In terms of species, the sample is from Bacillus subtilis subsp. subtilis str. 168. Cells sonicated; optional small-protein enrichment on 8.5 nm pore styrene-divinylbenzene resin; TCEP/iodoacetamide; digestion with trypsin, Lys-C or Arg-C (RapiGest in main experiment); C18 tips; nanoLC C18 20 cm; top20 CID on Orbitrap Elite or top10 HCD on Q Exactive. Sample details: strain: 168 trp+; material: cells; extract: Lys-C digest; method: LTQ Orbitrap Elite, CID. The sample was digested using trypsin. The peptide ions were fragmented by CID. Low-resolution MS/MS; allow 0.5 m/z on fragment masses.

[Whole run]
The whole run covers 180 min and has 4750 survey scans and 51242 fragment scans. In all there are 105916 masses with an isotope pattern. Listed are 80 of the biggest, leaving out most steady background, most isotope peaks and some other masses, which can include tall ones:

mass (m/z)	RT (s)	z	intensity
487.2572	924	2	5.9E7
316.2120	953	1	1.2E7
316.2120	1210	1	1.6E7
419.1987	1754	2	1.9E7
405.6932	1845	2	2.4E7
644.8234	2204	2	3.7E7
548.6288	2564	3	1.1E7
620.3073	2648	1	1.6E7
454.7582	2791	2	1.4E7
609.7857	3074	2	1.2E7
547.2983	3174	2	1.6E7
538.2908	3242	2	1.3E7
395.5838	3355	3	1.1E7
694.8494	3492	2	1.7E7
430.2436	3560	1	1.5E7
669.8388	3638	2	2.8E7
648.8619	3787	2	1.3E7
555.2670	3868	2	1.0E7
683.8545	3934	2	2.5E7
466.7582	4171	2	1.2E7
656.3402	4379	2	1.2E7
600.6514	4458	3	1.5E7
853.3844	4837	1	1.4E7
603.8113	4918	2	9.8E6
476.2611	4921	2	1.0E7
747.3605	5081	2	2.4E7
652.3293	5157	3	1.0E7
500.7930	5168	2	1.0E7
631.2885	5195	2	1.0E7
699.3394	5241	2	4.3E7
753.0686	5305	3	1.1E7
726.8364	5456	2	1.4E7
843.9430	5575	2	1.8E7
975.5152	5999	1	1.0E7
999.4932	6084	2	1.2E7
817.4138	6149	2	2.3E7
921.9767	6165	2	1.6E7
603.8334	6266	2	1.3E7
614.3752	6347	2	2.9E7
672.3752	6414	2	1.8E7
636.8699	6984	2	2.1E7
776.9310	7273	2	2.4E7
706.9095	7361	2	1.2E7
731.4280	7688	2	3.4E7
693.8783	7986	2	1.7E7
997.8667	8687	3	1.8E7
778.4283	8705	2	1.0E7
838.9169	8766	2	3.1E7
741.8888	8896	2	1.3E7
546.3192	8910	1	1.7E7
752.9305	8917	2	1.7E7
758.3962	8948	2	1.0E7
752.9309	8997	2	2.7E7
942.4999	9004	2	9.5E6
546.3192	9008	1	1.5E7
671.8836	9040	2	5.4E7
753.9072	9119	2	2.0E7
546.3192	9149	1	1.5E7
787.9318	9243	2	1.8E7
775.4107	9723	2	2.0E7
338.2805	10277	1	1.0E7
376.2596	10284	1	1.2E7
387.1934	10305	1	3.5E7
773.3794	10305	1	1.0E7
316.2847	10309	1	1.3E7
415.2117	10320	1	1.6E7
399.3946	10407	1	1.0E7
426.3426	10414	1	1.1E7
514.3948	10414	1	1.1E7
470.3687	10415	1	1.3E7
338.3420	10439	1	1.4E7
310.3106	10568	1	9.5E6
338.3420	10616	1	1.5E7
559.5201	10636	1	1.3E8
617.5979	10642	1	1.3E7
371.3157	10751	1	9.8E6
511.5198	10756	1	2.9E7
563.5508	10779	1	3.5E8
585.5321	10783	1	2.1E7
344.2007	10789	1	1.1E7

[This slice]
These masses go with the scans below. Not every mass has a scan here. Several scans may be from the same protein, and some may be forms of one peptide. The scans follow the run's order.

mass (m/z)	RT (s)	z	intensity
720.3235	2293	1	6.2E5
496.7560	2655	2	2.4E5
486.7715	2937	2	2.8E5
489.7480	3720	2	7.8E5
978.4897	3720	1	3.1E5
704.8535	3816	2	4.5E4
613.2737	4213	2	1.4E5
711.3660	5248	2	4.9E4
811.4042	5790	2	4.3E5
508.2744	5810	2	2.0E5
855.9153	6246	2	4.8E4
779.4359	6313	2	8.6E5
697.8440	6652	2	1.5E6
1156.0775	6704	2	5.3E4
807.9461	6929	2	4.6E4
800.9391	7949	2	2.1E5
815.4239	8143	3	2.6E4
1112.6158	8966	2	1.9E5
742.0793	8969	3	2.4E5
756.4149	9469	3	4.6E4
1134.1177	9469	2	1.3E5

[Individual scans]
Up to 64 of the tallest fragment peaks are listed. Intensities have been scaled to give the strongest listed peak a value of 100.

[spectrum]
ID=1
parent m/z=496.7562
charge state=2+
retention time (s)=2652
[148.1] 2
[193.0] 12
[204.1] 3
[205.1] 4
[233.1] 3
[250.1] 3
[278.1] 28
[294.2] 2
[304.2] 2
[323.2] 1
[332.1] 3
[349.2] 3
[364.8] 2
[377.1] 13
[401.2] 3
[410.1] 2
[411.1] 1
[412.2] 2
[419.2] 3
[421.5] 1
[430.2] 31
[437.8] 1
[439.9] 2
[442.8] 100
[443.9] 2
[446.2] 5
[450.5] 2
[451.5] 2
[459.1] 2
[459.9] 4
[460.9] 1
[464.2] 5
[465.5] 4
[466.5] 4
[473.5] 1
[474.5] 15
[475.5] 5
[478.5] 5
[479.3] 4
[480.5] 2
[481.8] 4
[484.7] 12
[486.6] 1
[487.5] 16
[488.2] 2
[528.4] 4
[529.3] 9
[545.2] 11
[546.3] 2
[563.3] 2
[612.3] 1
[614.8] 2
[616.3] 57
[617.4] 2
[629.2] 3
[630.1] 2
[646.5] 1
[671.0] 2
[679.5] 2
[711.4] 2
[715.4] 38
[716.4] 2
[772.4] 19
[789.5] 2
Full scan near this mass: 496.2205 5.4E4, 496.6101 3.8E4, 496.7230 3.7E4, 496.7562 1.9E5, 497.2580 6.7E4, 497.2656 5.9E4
Leading candidate: [Carbamidomethyl]-YGVSVPEGK
Posterior probability: 0.80
Not ruled out: none found
What each peak is: 193.0 is a1; 204.1 is y2; 250.1 is a2; 278.1 is b2; 349.2 is a3; 377.1 is b3; 430.2 is y4; 446.2 is b4-H2O; 464.2 is b4; 487.5 is parent-H2O 2+; 529.3 is y5; 545.2 is b5-H2O; 546.3 is b5-H2O isotope; 563.3 is b5; 616.3 is y6; 617.4 is y6 isotope; 715.4 is y7; 716.4 is y7 isotope; 772.4 is y8

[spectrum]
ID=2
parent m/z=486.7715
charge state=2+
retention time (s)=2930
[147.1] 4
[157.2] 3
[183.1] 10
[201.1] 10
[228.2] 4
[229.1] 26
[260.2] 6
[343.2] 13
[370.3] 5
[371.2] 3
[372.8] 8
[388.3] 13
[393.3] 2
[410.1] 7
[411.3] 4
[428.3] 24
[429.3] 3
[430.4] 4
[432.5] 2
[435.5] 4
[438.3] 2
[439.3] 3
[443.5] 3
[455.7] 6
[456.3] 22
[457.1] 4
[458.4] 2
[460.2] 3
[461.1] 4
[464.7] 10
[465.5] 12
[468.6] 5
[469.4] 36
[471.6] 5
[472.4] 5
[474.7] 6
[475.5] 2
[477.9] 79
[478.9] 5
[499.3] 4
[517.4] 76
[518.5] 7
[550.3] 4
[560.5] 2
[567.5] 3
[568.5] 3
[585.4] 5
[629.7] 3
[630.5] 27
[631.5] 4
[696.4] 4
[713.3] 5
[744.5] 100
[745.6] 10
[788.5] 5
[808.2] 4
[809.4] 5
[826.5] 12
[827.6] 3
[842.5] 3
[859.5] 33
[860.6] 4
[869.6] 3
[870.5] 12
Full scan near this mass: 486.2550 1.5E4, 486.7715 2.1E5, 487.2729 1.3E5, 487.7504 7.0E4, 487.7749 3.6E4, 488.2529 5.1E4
Leading candidate: LDNIEQLK
Posterior probability: 0.99
Not ruled out: none found
What each peak is: 147.1 is y1; 201.1 is a2; 229.1 is b2; 260.2 is y2; 343.2 is b3; 370.3 is y3-H2O; 388.3 is y3; 428.3 is a4; 438.3 is b4-H2O; 439.3 is b4-NH3; 456.3 is b4; 457.1 is b4 isotope; 477.9 is parent-H2O 2+; 499.3 is y4-H2O; 517.4 is y4; 518.5 is y4 isotope; 585.4 is b5; 630.5 is y5; 631.5 is y5 isotope; 696.4 is b6-NH3; 744.5 is y6; 745.6 is y6 isotope; 809.4 is b7-NH3; 826.5 is b7; 827.6 is b7 isotope; 842.5 is y7-NH3; 859.5 is y7; 860.6 is y7 isotope

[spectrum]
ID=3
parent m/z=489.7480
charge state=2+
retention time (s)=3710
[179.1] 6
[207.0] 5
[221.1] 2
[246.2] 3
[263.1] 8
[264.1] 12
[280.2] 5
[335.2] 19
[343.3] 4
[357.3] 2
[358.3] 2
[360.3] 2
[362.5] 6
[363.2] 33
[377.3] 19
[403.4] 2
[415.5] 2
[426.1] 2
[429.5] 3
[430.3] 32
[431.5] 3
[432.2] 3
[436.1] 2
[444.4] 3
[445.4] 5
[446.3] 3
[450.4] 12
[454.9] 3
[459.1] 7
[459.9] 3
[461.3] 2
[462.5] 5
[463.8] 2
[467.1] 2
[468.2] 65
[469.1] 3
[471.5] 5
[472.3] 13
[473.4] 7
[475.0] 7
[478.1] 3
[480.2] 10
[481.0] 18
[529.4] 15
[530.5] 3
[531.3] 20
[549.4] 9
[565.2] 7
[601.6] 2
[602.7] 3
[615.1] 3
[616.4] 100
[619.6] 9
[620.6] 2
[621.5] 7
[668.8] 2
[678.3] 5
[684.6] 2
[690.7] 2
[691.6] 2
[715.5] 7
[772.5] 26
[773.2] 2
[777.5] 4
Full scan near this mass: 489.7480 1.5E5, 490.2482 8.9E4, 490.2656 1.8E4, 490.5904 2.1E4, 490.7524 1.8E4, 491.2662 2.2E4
Leading candidate: [Carbamyl]-YGVSVPEGK
Posterior probability: 0.85
Not ruled out: none found
What each peak is: 179.1 is a1; 246.2 is b2-H2O; 264.1 is b2; 335.2 is a3; 363.2 is b3; 430.3 is y4; 431.5 is y4 isotope; 432.2 is b4-H2O; 450.4 is b4; 481.0 is parent-H2O 2+; 529.4 is y5; 530.5 is y5 isotope; 531.3 is b5-H2O; 549.4 is b5; 616.4 is y6; 715.5 is y7; 772.5 is y8

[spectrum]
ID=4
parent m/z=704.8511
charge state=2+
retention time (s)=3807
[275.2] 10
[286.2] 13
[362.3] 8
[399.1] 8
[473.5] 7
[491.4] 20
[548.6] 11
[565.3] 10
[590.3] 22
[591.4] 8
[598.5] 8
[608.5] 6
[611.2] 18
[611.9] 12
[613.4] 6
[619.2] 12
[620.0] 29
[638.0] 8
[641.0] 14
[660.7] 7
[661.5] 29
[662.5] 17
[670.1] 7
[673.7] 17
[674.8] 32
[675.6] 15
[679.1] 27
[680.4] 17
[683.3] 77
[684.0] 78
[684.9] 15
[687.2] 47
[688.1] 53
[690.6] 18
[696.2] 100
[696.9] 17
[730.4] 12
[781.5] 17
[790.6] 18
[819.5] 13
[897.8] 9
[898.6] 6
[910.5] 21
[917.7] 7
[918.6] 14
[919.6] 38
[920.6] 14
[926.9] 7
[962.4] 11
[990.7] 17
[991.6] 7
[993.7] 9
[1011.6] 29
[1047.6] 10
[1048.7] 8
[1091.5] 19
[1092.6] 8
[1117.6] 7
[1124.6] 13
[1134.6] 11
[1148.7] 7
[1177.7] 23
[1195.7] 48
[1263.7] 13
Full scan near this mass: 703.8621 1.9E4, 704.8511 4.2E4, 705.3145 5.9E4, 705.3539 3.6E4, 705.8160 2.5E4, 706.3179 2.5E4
Leading candidate: unknown

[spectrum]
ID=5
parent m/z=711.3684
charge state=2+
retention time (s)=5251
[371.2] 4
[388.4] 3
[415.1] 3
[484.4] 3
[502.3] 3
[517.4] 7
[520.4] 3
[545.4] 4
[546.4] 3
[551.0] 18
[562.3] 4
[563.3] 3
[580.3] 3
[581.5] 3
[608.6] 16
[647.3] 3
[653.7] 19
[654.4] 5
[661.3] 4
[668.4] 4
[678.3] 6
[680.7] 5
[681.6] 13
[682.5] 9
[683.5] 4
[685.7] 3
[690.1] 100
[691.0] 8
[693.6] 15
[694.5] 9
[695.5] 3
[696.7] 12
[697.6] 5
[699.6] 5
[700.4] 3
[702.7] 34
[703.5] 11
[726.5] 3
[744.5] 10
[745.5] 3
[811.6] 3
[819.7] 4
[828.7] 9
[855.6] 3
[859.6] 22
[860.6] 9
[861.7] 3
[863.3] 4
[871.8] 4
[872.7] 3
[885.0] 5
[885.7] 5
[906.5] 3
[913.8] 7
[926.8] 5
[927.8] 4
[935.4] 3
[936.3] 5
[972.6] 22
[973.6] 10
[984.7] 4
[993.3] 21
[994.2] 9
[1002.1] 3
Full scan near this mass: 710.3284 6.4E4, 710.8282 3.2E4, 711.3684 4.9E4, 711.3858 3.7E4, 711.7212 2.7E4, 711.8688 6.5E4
Compared with scan 2, the neutral mass is about 449.19 Da heavier. Shared peaks include scan 2's y3, y4, y6 and y7. Moved by the same mass: that scan's b2 to 678.3 (b5 here).
Leading candidate: [Carbamyl]-YDKLDNIEQLK
Posterior probability: 0.85
Not ruled out: none found
What each peak is: 371.2 is y3-NH3; 388.4 is y3; 517.4 is y4; 545.4 is b4-H2O; 551.0 is y9 2+; 563.3 is b4; 608.6 is y10 2+; 661.3 is b5-NH3; 678.3 is b5; 702.7 is parent-H2O 2+; 726.5 is y6-H2O; 744.5 is y6; 745.5 is y6 isotope; 859.6 is y7; 860.6 is y7 isotope; 972.6 is y8; 973.6 is y8 isotope

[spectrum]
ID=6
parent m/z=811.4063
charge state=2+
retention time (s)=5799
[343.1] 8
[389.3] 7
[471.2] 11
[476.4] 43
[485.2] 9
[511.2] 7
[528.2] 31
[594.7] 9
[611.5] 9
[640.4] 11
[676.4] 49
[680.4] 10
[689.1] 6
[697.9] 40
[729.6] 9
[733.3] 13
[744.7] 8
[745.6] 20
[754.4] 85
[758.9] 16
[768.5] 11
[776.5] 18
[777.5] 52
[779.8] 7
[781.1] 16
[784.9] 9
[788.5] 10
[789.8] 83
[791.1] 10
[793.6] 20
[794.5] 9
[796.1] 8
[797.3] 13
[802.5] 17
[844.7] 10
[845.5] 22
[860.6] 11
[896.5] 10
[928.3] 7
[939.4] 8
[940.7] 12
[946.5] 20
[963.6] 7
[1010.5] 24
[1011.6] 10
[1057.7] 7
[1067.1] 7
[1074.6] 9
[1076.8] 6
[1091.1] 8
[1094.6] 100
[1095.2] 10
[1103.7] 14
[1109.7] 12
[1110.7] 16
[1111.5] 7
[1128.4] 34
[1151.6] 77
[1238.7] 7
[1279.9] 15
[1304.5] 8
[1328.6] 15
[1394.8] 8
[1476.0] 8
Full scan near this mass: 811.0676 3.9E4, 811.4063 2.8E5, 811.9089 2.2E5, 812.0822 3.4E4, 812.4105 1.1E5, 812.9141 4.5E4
Leading candidate: [Carbamyl]-AIDQGPGYTSISLEK
Posterior probability: 0.70
Not ruled out: none found
What each peak is: 343.1 is b3; 389.3 is y3; 471.2 is b4; 476.4 is y4; 511.2 is b5-NH3; 528.2 is b5; 640.4 is y12 2+; 676.4 is y6; 697.9 is y13 2+; 754.4 is y14 2+; 777.5 is y7; 802.5 is parent-H2O 2+; 845.5 is b8; 928.3 is b9-H2O; 940.7 is y8; 946.5 is b9; 1094.6 is y10; 1151.6 is y11; 1328.6 is b13-H2O; 1394.8 is y13

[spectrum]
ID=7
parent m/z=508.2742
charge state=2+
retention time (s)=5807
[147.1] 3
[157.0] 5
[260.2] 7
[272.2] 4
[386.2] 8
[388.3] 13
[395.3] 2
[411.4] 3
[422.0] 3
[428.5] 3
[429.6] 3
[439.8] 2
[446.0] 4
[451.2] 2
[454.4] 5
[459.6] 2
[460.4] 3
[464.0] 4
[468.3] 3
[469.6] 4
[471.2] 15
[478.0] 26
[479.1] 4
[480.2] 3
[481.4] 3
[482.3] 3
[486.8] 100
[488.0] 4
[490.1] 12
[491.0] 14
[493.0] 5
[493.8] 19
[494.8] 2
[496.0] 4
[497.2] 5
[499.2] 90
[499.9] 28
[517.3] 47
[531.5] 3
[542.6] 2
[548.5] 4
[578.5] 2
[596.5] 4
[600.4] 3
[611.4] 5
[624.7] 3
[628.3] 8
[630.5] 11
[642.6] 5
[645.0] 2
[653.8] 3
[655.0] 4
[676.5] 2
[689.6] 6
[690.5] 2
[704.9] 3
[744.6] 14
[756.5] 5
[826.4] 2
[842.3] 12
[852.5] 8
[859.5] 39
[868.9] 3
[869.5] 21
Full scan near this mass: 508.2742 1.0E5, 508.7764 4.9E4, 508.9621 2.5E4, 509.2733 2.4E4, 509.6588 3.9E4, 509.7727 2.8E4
Relative to scan 2, the neutral mass is about 43.01 Da heavier. Shared peaks include scan 2's y1, y2, y3, y4, y5, y6 and y7. Moved by the same mass: scan 2's b2 to 272.2, b3 to 386.2, b5 to 628.3, b7 to 869.5.
Leading candidate: [Carbamyl]-LDNIEQLK
Posterior probability: 0.85
Not ruled out: none found
What each peak is: 147.1 is y1; 157.0 is b1; 260.2 is y2; 272.2 is b2; 386.2 is b3; 388.3 is y3; 471.2 is a4; 517.3 is y4; 628.3 is b5; 630.5 is y5; 744.6 is y6; 756.5 is b6; 842.3 is y7-NH3; 852.5 is b7-NH3; 859.5 is y7; 869.5 is b7

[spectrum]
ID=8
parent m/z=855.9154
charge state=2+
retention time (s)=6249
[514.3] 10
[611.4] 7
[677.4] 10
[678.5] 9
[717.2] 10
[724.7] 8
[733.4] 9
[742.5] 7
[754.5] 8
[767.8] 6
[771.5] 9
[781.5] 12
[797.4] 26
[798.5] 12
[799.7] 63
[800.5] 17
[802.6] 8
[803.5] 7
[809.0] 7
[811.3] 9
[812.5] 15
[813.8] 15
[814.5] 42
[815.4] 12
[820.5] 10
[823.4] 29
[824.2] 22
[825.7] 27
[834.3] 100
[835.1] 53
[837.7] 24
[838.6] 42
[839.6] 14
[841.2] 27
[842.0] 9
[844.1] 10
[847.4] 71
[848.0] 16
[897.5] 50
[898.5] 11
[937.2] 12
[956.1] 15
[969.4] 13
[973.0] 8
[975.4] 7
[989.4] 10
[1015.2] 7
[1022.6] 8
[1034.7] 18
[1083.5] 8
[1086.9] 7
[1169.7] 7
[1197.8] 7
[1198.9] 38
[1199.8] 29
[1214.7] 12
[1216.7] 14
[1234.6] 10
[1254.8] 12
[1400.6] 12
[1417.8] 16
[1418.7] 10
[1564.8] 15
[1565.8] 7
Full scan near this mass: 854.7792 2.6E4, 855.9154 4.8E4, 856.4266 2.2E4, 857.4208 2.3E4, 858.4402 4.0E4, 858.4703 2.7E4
Leading candidate: [Carbamyl]-RVVVMADGYYGYFK
Posterior probability: 0.35
Not ruled out: none found
What each peak is: 514.3 is y4; 611.4 is b5-NH3; 677.4 is y5; 797.4 is b7-NH3; 798.5 is b7-NH3 isotope; 814.5 is b7; 815.4 is b7 isotope; 823.4 is y6-NH3; 847.4 is parent-H2O 2+; 897.5 is y7; 898.5 is y7 isotope; 1034.7 is b9; 1083.5 is y9; 1169.7 is a10; 1197.8 is b10; 1214.7 is y10; 1254.8 is b11; 1400.6 is b12-NH3; 1417.8 is b12; 1418.7 is b12 isotope; 1564.8 is b13; 1565.8 is b13 isotope

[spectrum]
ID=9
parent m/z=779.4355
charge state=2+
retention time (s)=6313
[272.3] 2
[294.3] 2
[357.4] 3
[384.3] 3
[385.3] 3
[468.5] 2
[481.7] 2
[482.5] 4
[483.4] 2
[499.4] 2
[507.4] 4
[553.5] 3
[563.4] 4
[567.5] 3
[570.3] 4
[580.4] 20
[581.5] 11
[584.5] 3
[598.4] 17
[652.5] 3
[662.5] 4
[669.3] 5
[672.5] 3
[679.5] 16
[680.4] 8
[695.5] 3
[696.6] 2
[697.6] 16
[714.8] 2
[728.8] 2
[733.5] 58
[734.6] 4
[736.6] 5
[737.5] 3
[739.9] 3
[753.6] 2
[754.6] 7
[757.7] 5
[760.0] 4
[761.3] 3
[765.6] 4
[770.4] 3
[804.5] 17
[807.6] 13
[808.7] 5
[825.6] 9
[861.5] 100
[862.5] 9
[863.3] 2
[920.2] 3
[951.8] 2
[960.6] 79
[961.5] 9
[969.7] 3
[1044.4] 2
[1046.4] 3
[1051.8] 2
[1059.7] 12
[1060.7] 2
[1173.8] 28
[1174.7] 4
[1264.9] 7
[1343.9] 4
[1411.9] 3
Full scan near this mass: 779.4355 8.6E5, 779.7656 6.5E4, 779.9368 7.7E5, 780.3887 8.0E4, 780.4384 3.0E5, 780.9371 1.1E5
Leading candidate: TLGINVVGAPENVFK
Posterior probability: 0.99
Not ruled out: none found
What each peak is: 272.3 is b3; 294.3 is y2; 357.4 is a4; 385.3 is b4; 482.5 is b5-NH3; 499.4 is b5; 507.4 is y4; 580.4 is b6-H2O; 598.4 is b6; 672.5 is y13 2+; 679.5 is b7-H2O; 697.6 is b7; 733.5 is y6; 734.6 is y6 isotope; 736.6 is b8-H2O; 754.6 is b8; 804.5 is y7; 807.6 is b9-H2O; 825.6 is b9; 861.5 is y8; 862.5 is y8 isotope; 960.6 is y9; 961.5 is y9 isotope; 1051.8 is b11; 1059.7 is y10; 1060.7 is y10 isotope; 1173.8 is y11; 1174.7 is y11 isotope; 1264.9 is b13; 1343.9 is y13; 1411.9 is b14

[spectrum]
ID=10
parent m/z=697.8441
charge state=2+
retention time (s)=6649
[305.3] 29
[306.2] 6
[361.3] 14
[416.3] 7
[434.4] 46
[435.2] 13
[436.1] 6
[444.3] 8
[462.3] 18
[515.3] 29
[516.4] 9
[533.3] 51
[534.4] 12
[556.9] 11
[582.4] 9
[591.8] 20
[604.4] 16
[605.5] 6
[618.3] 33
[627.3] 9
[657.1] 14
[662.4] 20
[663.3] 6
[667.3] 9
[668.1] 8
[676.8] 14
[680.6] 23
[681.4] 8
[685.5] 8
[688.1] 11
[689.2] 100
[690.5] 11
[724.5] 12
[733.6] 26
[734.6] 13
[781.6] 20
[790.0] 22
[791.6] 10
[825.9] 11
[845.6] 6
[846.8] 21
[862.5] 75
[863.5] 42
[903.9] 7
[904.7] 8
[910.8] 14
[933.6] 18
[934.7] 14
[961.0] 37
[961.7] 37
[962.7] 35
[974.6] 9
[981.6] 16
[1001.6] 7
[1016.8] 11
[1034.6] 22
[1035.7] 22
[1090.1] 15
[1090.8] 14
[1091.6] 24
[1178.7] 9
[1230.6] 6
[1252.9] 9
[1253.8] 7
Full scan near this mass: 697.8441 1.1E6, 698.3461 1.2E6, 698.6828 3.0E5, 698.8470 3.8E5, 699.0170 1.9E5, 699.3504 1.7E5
Leading candidate: [Carbamyl]-VAFTAEEAVESAK
Posterior probability: 0.90
Not ruled out: none found
What each peak is: 305.3 is y3; 361.3 is b3; 416.3 is y4-H2O; 434.4 is y4; 435.2 is y4 isotope; 444.3 is b4-H2O; 462.3 is b4; 533.3 is b5 or y5; 604.4 is y6; 605.5 is y6 isotope; 662.4 is b6; 663.3 is b6 isotope; 689.2 is parent-H2O 2+; 733.6 is y7; 734.6 is y7 isotope; 791.6 is b7; 862.5 is y8; 863.5 is y8 isotope; 933.6 is y9; 961.7 is b9; 1034.6 is y10; 1230.6 is b12-H2O; 1252.9 is y12; 1253.8 is y12 isotope

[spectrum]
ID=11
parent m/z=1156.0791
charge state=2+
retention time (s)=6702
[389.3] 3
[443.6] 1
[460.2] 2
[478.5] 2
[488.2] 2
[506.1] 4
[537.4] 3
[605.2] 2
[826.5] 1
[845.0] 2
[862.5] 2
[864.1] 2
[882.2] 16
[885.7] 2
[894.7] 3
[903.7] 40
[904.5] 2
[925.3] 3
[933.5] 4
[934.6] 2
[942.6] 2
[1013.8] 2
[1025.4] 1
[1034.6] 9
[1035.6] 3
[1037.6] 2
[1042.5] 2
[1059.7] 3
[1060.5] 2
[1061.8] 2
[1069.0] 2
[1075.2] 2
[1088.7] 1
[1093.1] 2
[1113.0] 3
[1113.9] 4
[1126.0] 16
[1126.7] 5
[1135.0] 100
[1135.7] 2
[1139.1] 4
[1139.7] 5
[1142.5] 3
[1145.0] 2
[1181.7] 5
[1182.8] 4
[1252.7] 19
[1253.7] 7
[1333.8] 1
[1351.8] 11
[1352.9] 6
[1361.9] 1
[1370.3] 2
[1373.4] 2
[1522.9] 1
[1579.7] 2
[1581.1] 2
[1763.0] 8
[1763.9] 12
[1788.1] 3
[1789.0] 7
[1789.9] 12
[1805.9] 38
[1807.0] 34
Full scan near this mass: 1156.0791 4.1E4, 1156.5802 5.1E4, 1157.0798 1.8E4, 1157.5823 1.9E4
Leading candidate: YGVSVPEGK[Carbamyl]VAFTAEEAVESAK
Posterior probability: 0.40
Not ruled out: none found
What each peak is: 389.3 is b4-H2O; 862.5 is y8; 894.7 is y17-H2O 2+; 903.7 is y17 2+; 933.5 is y9; 934.6 is y9 isotope; 1034.6 is y10; 1035.6 is y10 isotope; 1059.7 is b10; 1060.5 is b10 isotope; 1181.7 is y11; 1182.8 is y11 isotope; 1252.7 is y12; 1253.7 is y12 isotope; 1351.8 is y13; 1352.9 is y13 isotope; 1789.0 is y17-NH3; 1805.9 is y17; 1807.0 is y17 isotope

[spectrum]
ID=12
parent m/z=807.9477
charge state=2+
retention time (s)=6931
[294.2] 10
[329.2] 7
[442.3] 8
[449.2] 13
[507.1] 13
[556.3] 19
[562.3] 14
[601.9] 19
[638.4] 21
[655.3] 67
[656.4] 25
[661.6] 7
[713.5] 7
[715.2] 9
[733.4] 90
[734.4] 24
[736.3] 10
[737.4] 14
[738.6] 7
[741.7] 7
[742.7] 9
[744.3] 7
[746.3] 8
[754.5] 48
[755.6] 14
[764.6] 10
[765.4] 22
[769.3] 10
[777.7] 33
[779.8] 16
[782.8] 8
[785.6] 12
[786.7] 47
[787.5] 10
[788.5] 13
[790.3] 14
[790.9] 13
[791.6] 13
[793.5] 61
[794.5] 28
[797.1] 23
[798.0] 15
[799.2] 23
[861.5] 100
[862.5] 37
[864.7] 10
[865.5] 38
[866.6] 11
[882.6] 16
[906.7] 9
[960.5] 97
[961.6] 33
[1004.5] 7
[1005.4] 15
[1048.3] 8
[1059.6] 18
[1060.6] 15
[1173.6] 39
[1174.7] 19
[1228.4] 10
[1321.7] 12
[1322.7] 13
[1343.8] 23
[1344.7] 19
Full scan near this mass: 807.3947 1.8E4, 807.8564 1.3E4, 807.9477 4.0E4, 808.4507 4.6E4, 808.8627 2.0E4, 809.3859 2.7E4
Against scan 9, this peptide measures about 57.02 Da heavier. Shared peaks include that scan's y2, y6, y8, y9, y10, y11 and y13. Moved by the same mass: scan 9's b3 to 329.2, b4 to 442.3, b5 to 556.3, b6 to 655.3, b7 to 754.5.
Leading candidate: [Carbamidomethyl]-TLGINVVGAPENVFK
Posterior probability: 0.70
Not ruled out: none found
What each peak is: 294.2 is y2; 329.2 is b3; 442.3 is b4; 556.3 is b5; 638.4 is b6-NH3; 655.3 is b6; 656.4 is b6 isotope; 733.4 is y6; 734.4 is y6 isotope; 737.4 is b7-NH3; 738.6 is b7-NH3 isotope; 754.5 is b7; 755.6 is b7 isotope; 793.5 is b8-H2O; 799.2 is parent-H2O 2+; 861.5 is y8; 862.5 is y8 isotope; 865.5 is b9-NH3; 866.6 is b9-NH3 isotope; 882.6 is b9; 960.5 is y9; 961.6 is y9 isotope; 1059.6 is y10; 1060.6 is y10 isotope; 1173.6 is y11; 1174.7 is y11 isotope; 1321.7 is b13; 1343.8 is y13; 1344.7 is y13 isotope

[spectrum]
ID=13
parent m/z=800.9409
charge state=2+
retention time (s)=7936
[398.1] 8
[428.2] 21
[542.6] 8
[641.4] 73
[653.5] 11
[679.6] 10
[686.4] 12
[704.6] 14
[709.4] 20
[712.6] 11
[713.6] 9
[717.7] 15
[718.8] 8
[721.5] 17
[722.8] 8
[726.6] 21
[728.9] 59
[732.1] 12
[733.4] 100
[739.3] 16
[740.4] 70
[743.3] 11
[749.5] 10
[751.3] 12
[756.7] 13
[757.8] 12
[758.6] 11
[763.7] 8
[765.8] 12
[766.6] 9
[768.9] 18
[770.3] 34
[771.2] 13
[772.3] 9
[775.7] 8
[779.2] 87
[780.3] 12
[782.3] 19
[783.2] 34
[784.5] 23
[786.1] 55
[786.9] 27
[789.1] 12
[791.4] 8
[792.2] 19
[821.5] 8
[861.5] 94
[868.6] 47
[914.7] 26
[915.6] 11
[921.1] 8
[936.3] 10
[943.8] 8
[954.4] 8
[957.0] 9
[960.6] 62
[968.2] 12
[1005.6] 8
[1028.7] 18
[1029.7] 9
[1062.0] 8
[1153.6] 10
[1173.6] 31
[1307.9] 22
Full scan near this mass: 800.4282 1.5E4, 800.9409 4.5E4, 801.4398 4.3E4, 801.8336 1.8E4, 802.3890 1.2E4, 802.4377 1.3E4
Relative to scan 9, this peptide measures about 43.01 Da heavier. Recurring here: that scan's y6, y8, y9 and y11. Shifted by that mass: scan 9's b4 to 428.2, b6 to 641.4, b7 to 740.4, b9 to 868.6.
Leading candidate: [Carbamyl]-TLGINVVGAPENVFK
Posterior probability: 0.90
Not ruled out: none found
What each peak is: 428.2 is b4; 641.4 is b6; 728.9 is y14 2+; 733.4 is y6; 740.4 is b7; 792.2 is parent-H2O 2+; 861.5 is y8; 868.6 is b9; 960.6 is y9; 1173.6 is y11

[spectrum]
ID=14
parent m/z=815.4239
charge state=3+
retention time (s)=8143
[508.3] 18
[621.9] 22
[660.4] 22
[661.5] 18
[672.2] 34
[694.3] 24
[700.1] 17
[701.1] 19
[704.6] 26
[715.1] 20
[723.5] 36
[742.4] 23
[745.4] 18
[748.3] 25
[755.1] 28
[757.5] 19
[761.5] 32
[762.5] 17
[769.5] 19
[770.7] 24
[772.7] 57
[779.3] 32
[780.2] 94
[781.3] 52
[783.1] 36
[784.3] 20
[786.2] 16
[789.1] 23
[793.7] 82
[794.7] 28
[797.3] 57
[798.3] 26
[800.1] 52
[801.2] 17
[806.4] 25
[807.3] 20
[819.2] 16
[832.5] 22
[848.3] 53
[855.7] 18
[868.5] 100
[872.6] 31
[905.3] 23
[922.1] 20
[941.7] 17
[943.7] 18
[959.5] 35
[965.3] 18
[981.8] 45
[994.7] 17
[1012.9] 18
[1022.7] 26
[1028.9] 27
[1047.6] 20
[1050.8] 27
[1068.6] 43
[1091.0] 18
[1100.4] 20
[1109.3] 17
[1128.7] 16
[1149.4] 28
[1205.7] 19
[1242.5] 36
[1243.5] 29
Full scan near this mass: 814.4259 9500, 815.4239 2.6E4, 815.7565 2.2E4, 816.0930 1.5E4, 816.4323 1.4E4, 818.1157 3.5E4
Leading candidate: VAFTAEEAVESAK[Carbamyl]SLSSSVYVVK
Posterior probability: 0.90
Not ruled out: none found
What each peak is: 508.3 is y4; 694.3 is y6; 748.3 is b7; 789.1 is b15 2+; 832.5 is b16 2+; 868.5 is y8; 981.8 is y9; 1047.6 is b10; 1068.6 is y10; 1100.4 is b21 2+; 1205.7 is b12

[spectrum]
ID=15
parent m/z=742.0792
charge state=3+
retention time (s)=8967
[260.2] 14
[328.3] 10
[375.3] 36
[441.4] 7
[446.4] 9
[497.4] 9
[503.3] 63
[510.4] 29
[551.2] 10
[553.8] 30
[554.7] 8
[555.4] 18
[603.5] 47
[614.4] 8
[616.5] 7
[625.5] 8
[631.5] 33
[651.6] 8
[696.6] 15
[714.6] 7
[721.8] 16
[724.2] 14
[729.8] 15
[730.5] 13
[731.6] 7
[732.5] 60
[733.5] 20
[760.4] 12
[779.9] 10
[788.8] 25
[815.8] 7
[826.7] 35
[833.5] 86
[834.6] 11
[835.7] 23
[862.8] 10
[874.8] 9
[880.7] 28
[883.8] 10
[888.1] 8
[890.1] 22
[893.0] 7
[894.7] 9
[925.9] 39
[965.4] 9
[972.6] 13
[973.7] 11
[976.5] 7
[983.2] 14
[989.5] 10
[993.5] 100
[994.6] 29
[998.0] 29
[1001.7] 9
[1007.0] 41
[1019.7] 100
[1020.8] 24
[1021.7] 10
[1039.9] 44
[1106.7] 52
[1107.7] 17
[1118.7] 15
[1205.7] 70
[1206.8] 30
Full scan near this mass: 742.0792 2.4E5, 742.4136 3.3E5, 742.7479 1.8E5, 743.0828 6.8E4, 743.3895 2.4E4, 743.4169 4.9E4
Leading candidate: VIDLNPDLIIVWTTQGADIK
Posterior probability: 0.99
Not ruled out: none found
What each peak is: 260.2 is y2; 328.3 is b3; 375.3 is y3; 441.4 is b4; 446.4 is y4; 503.3 is y5; 510.4 is y9 2+; 553.8 is b10 2+; 555.4 is b5; 603.5 is b11 2+; 614.4 is y6-NH3; 616.5 is y11 2+; 631.5 is y6; 696.6 is b12 2+; 714.6 is y7-H2O; 729.8 is y13 2+; 732.5 is y7; 733.5 is y7 isotope; 788.8 is b14-H2O 2+; 833.5 is y8; 834.6 is y8 isotope; 835.7 is y15 2+; 880.7 is b8; 890.1 is b16 2+; 925.9 is b17 2+; 976.5 is b9-NH3; 983.2 is b18 2+; 993.5 is b9; 994.6 is b9 isotope; 1001.7 is y9-H2O; 1007.0 is y18 2+; 1019.7 is y9; 1020.8 is y9 isotope; 1039.9 is b19 2+; 1106.7 is b10; 1107.7 is b10 isotope; 1118.7 is y10; 1205.7 is b11; 1206.8 is b11 isotope

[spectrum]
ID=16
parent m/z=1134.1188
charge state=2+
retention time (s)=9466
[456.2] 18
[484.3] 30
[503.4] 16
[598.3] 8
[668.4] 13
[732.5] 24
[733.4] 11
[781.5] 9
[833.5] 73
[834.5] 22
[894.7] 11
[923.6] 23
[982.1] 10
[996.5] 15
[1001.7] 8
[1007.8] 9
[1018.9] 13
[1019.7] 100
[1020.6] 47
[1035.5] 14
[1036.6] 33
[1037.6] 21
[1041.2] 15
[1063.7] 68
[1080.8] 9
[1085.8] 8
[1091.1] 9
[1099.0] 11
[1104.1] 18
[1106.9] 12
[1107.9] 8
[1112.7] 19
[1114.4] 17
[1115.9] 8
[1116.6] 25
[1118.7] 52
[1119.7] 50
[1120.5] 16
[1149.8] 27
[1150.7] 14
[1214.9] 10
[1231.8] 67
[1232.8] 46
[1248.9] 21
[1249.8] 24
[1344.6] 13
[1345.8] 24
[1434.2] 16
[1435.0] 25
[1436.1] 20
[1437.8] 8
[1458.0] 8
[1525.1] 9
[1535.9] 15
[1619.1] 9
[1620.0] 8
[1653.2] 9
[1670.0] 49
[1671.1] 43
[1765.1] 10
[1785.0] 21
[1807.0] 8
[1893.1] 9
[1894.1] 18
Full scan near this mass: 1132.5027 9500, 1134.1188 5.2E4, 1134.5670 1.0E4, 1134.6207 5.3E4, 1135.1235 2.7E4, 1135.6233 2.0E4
Relative to scan 15, the neutral mass is about 43.01 Da heavier. Recurring here: that scan's y5, y7, y8, y9 and y10. Moved by the same mass: scan 15's b4 to 484.3, b5 to 598.3, b8 to 923.6, b9 to 1036.6, b10 to 1149.8.
Leading candidate: [Carbamyl]-VIDLNPDLIIVWTTQGADIK
Posterior probability: 0.85
Not ruled out: none found
What each peak is: 484.3 is b4; 503.4 is y5; 598.3 is b5; 732.5 is y7; 733.4 is y7 isotope; 833.5 is y8; 834.5 is y8 isotope; 923.6 is b8; 1001.7 is y9-H2O; 1019.7 is y9; 1020.6 is y9 isotope; 1036.6 is b9; 1037.6 is b9 isotope; 1118.7 is y10; 1149.8 is b10; 1150.7 is b10 isotope; 1231.8 is y11; 1232.8 is y11 isotope; 1248.9 is b11; 1435.0 is b12; 1436.1 is b12 isotope; 1458.0 is y13; 1535.9 is b13; 1670.0 is y15; 1671.1 is y15 isotope; 1765.1 is b15; 1893.1 is b17

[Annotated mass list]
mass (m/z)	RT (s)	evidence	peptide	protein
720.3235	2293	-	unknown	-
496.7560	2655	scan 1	[Carbamidomethyl]-YGVSVPEGK (uncertain)	sucC, if the peptide is right
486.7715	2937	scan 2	LDNIEQLK	fhuD
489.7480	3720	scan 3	[Carbamyl]-YGVSVPEGK	sucC
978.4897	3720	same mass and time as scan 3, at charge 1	[Carbamyl]-YGVSVPEGK	sucC
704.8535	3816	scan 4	unknown	-
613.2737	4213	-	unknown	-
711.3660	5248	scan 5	[Carbamyl]-YDKLDNIEQLK	fhuD
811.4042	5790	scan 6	[Carbamyl]-AIDQGPGYTSISLEK (uncertain)	fhuD, if the peptide is right
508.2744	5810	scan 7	[Carbamyl]-LDNIEQLK	fhuD
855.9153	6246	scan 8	[Carbamyl]-RVVVMADGYYGYFK (only a guess)	fhuD, if the peptide is right
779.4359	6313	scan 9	TLGINVVGAPENVFK	fhuD
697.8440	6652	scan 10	[Carbamyl]-VAFTAEEAVESAK	sucC
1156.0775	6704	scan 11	YGVSVPEGK[Carbamyl]VAFTAEEAVESAK (only a guess)	sucC, if the peptide is right
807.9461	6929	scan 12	[Carbamidomethyl]-TLGINVVGAPENVFK (uncertain)	fhuD, if the peptide is right
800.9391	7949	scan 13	[Carbamyl]-TLGINVVGAPENVFK	fhuD
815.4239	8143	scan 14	VAFTAEEAVESAK[Carbamyl]SLSSSVYVVK	sucC
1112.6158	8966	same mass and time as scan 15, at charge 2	VIDLNPDLIIVWTTQGADIK	fhuD
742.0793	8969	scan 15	VIDLNPDLIIVWTTQGADIK	fhuD
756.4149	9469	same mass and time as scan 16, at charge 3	[Carbamyl]-VIDLNPDLIIVWTTQGADIK	fhuD
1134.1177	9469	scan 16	[Carbamyl]-VIDLNPDLIIVWTTQGADIK	fhuD

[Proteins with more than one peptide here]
- Scans 2, 5, 7, 9, 13, 15 and 16: 4 peptides of Iron(3+)-hydroxamate-binding protein FhuD (fhuD, P37580). These scans cover residues 74-88, 111-130 and 143-153 of its 315 residues. Scans 6, 8 and 12 may belong here too.
- Scans 3, 10 and 14: 3 peptides of Succinate--CoA ligase [ADP-forming] subunit beta (sucC, P80886). These scans cover residues 15-46 of its 385 residues. Scans 1 and 11 may belong here too.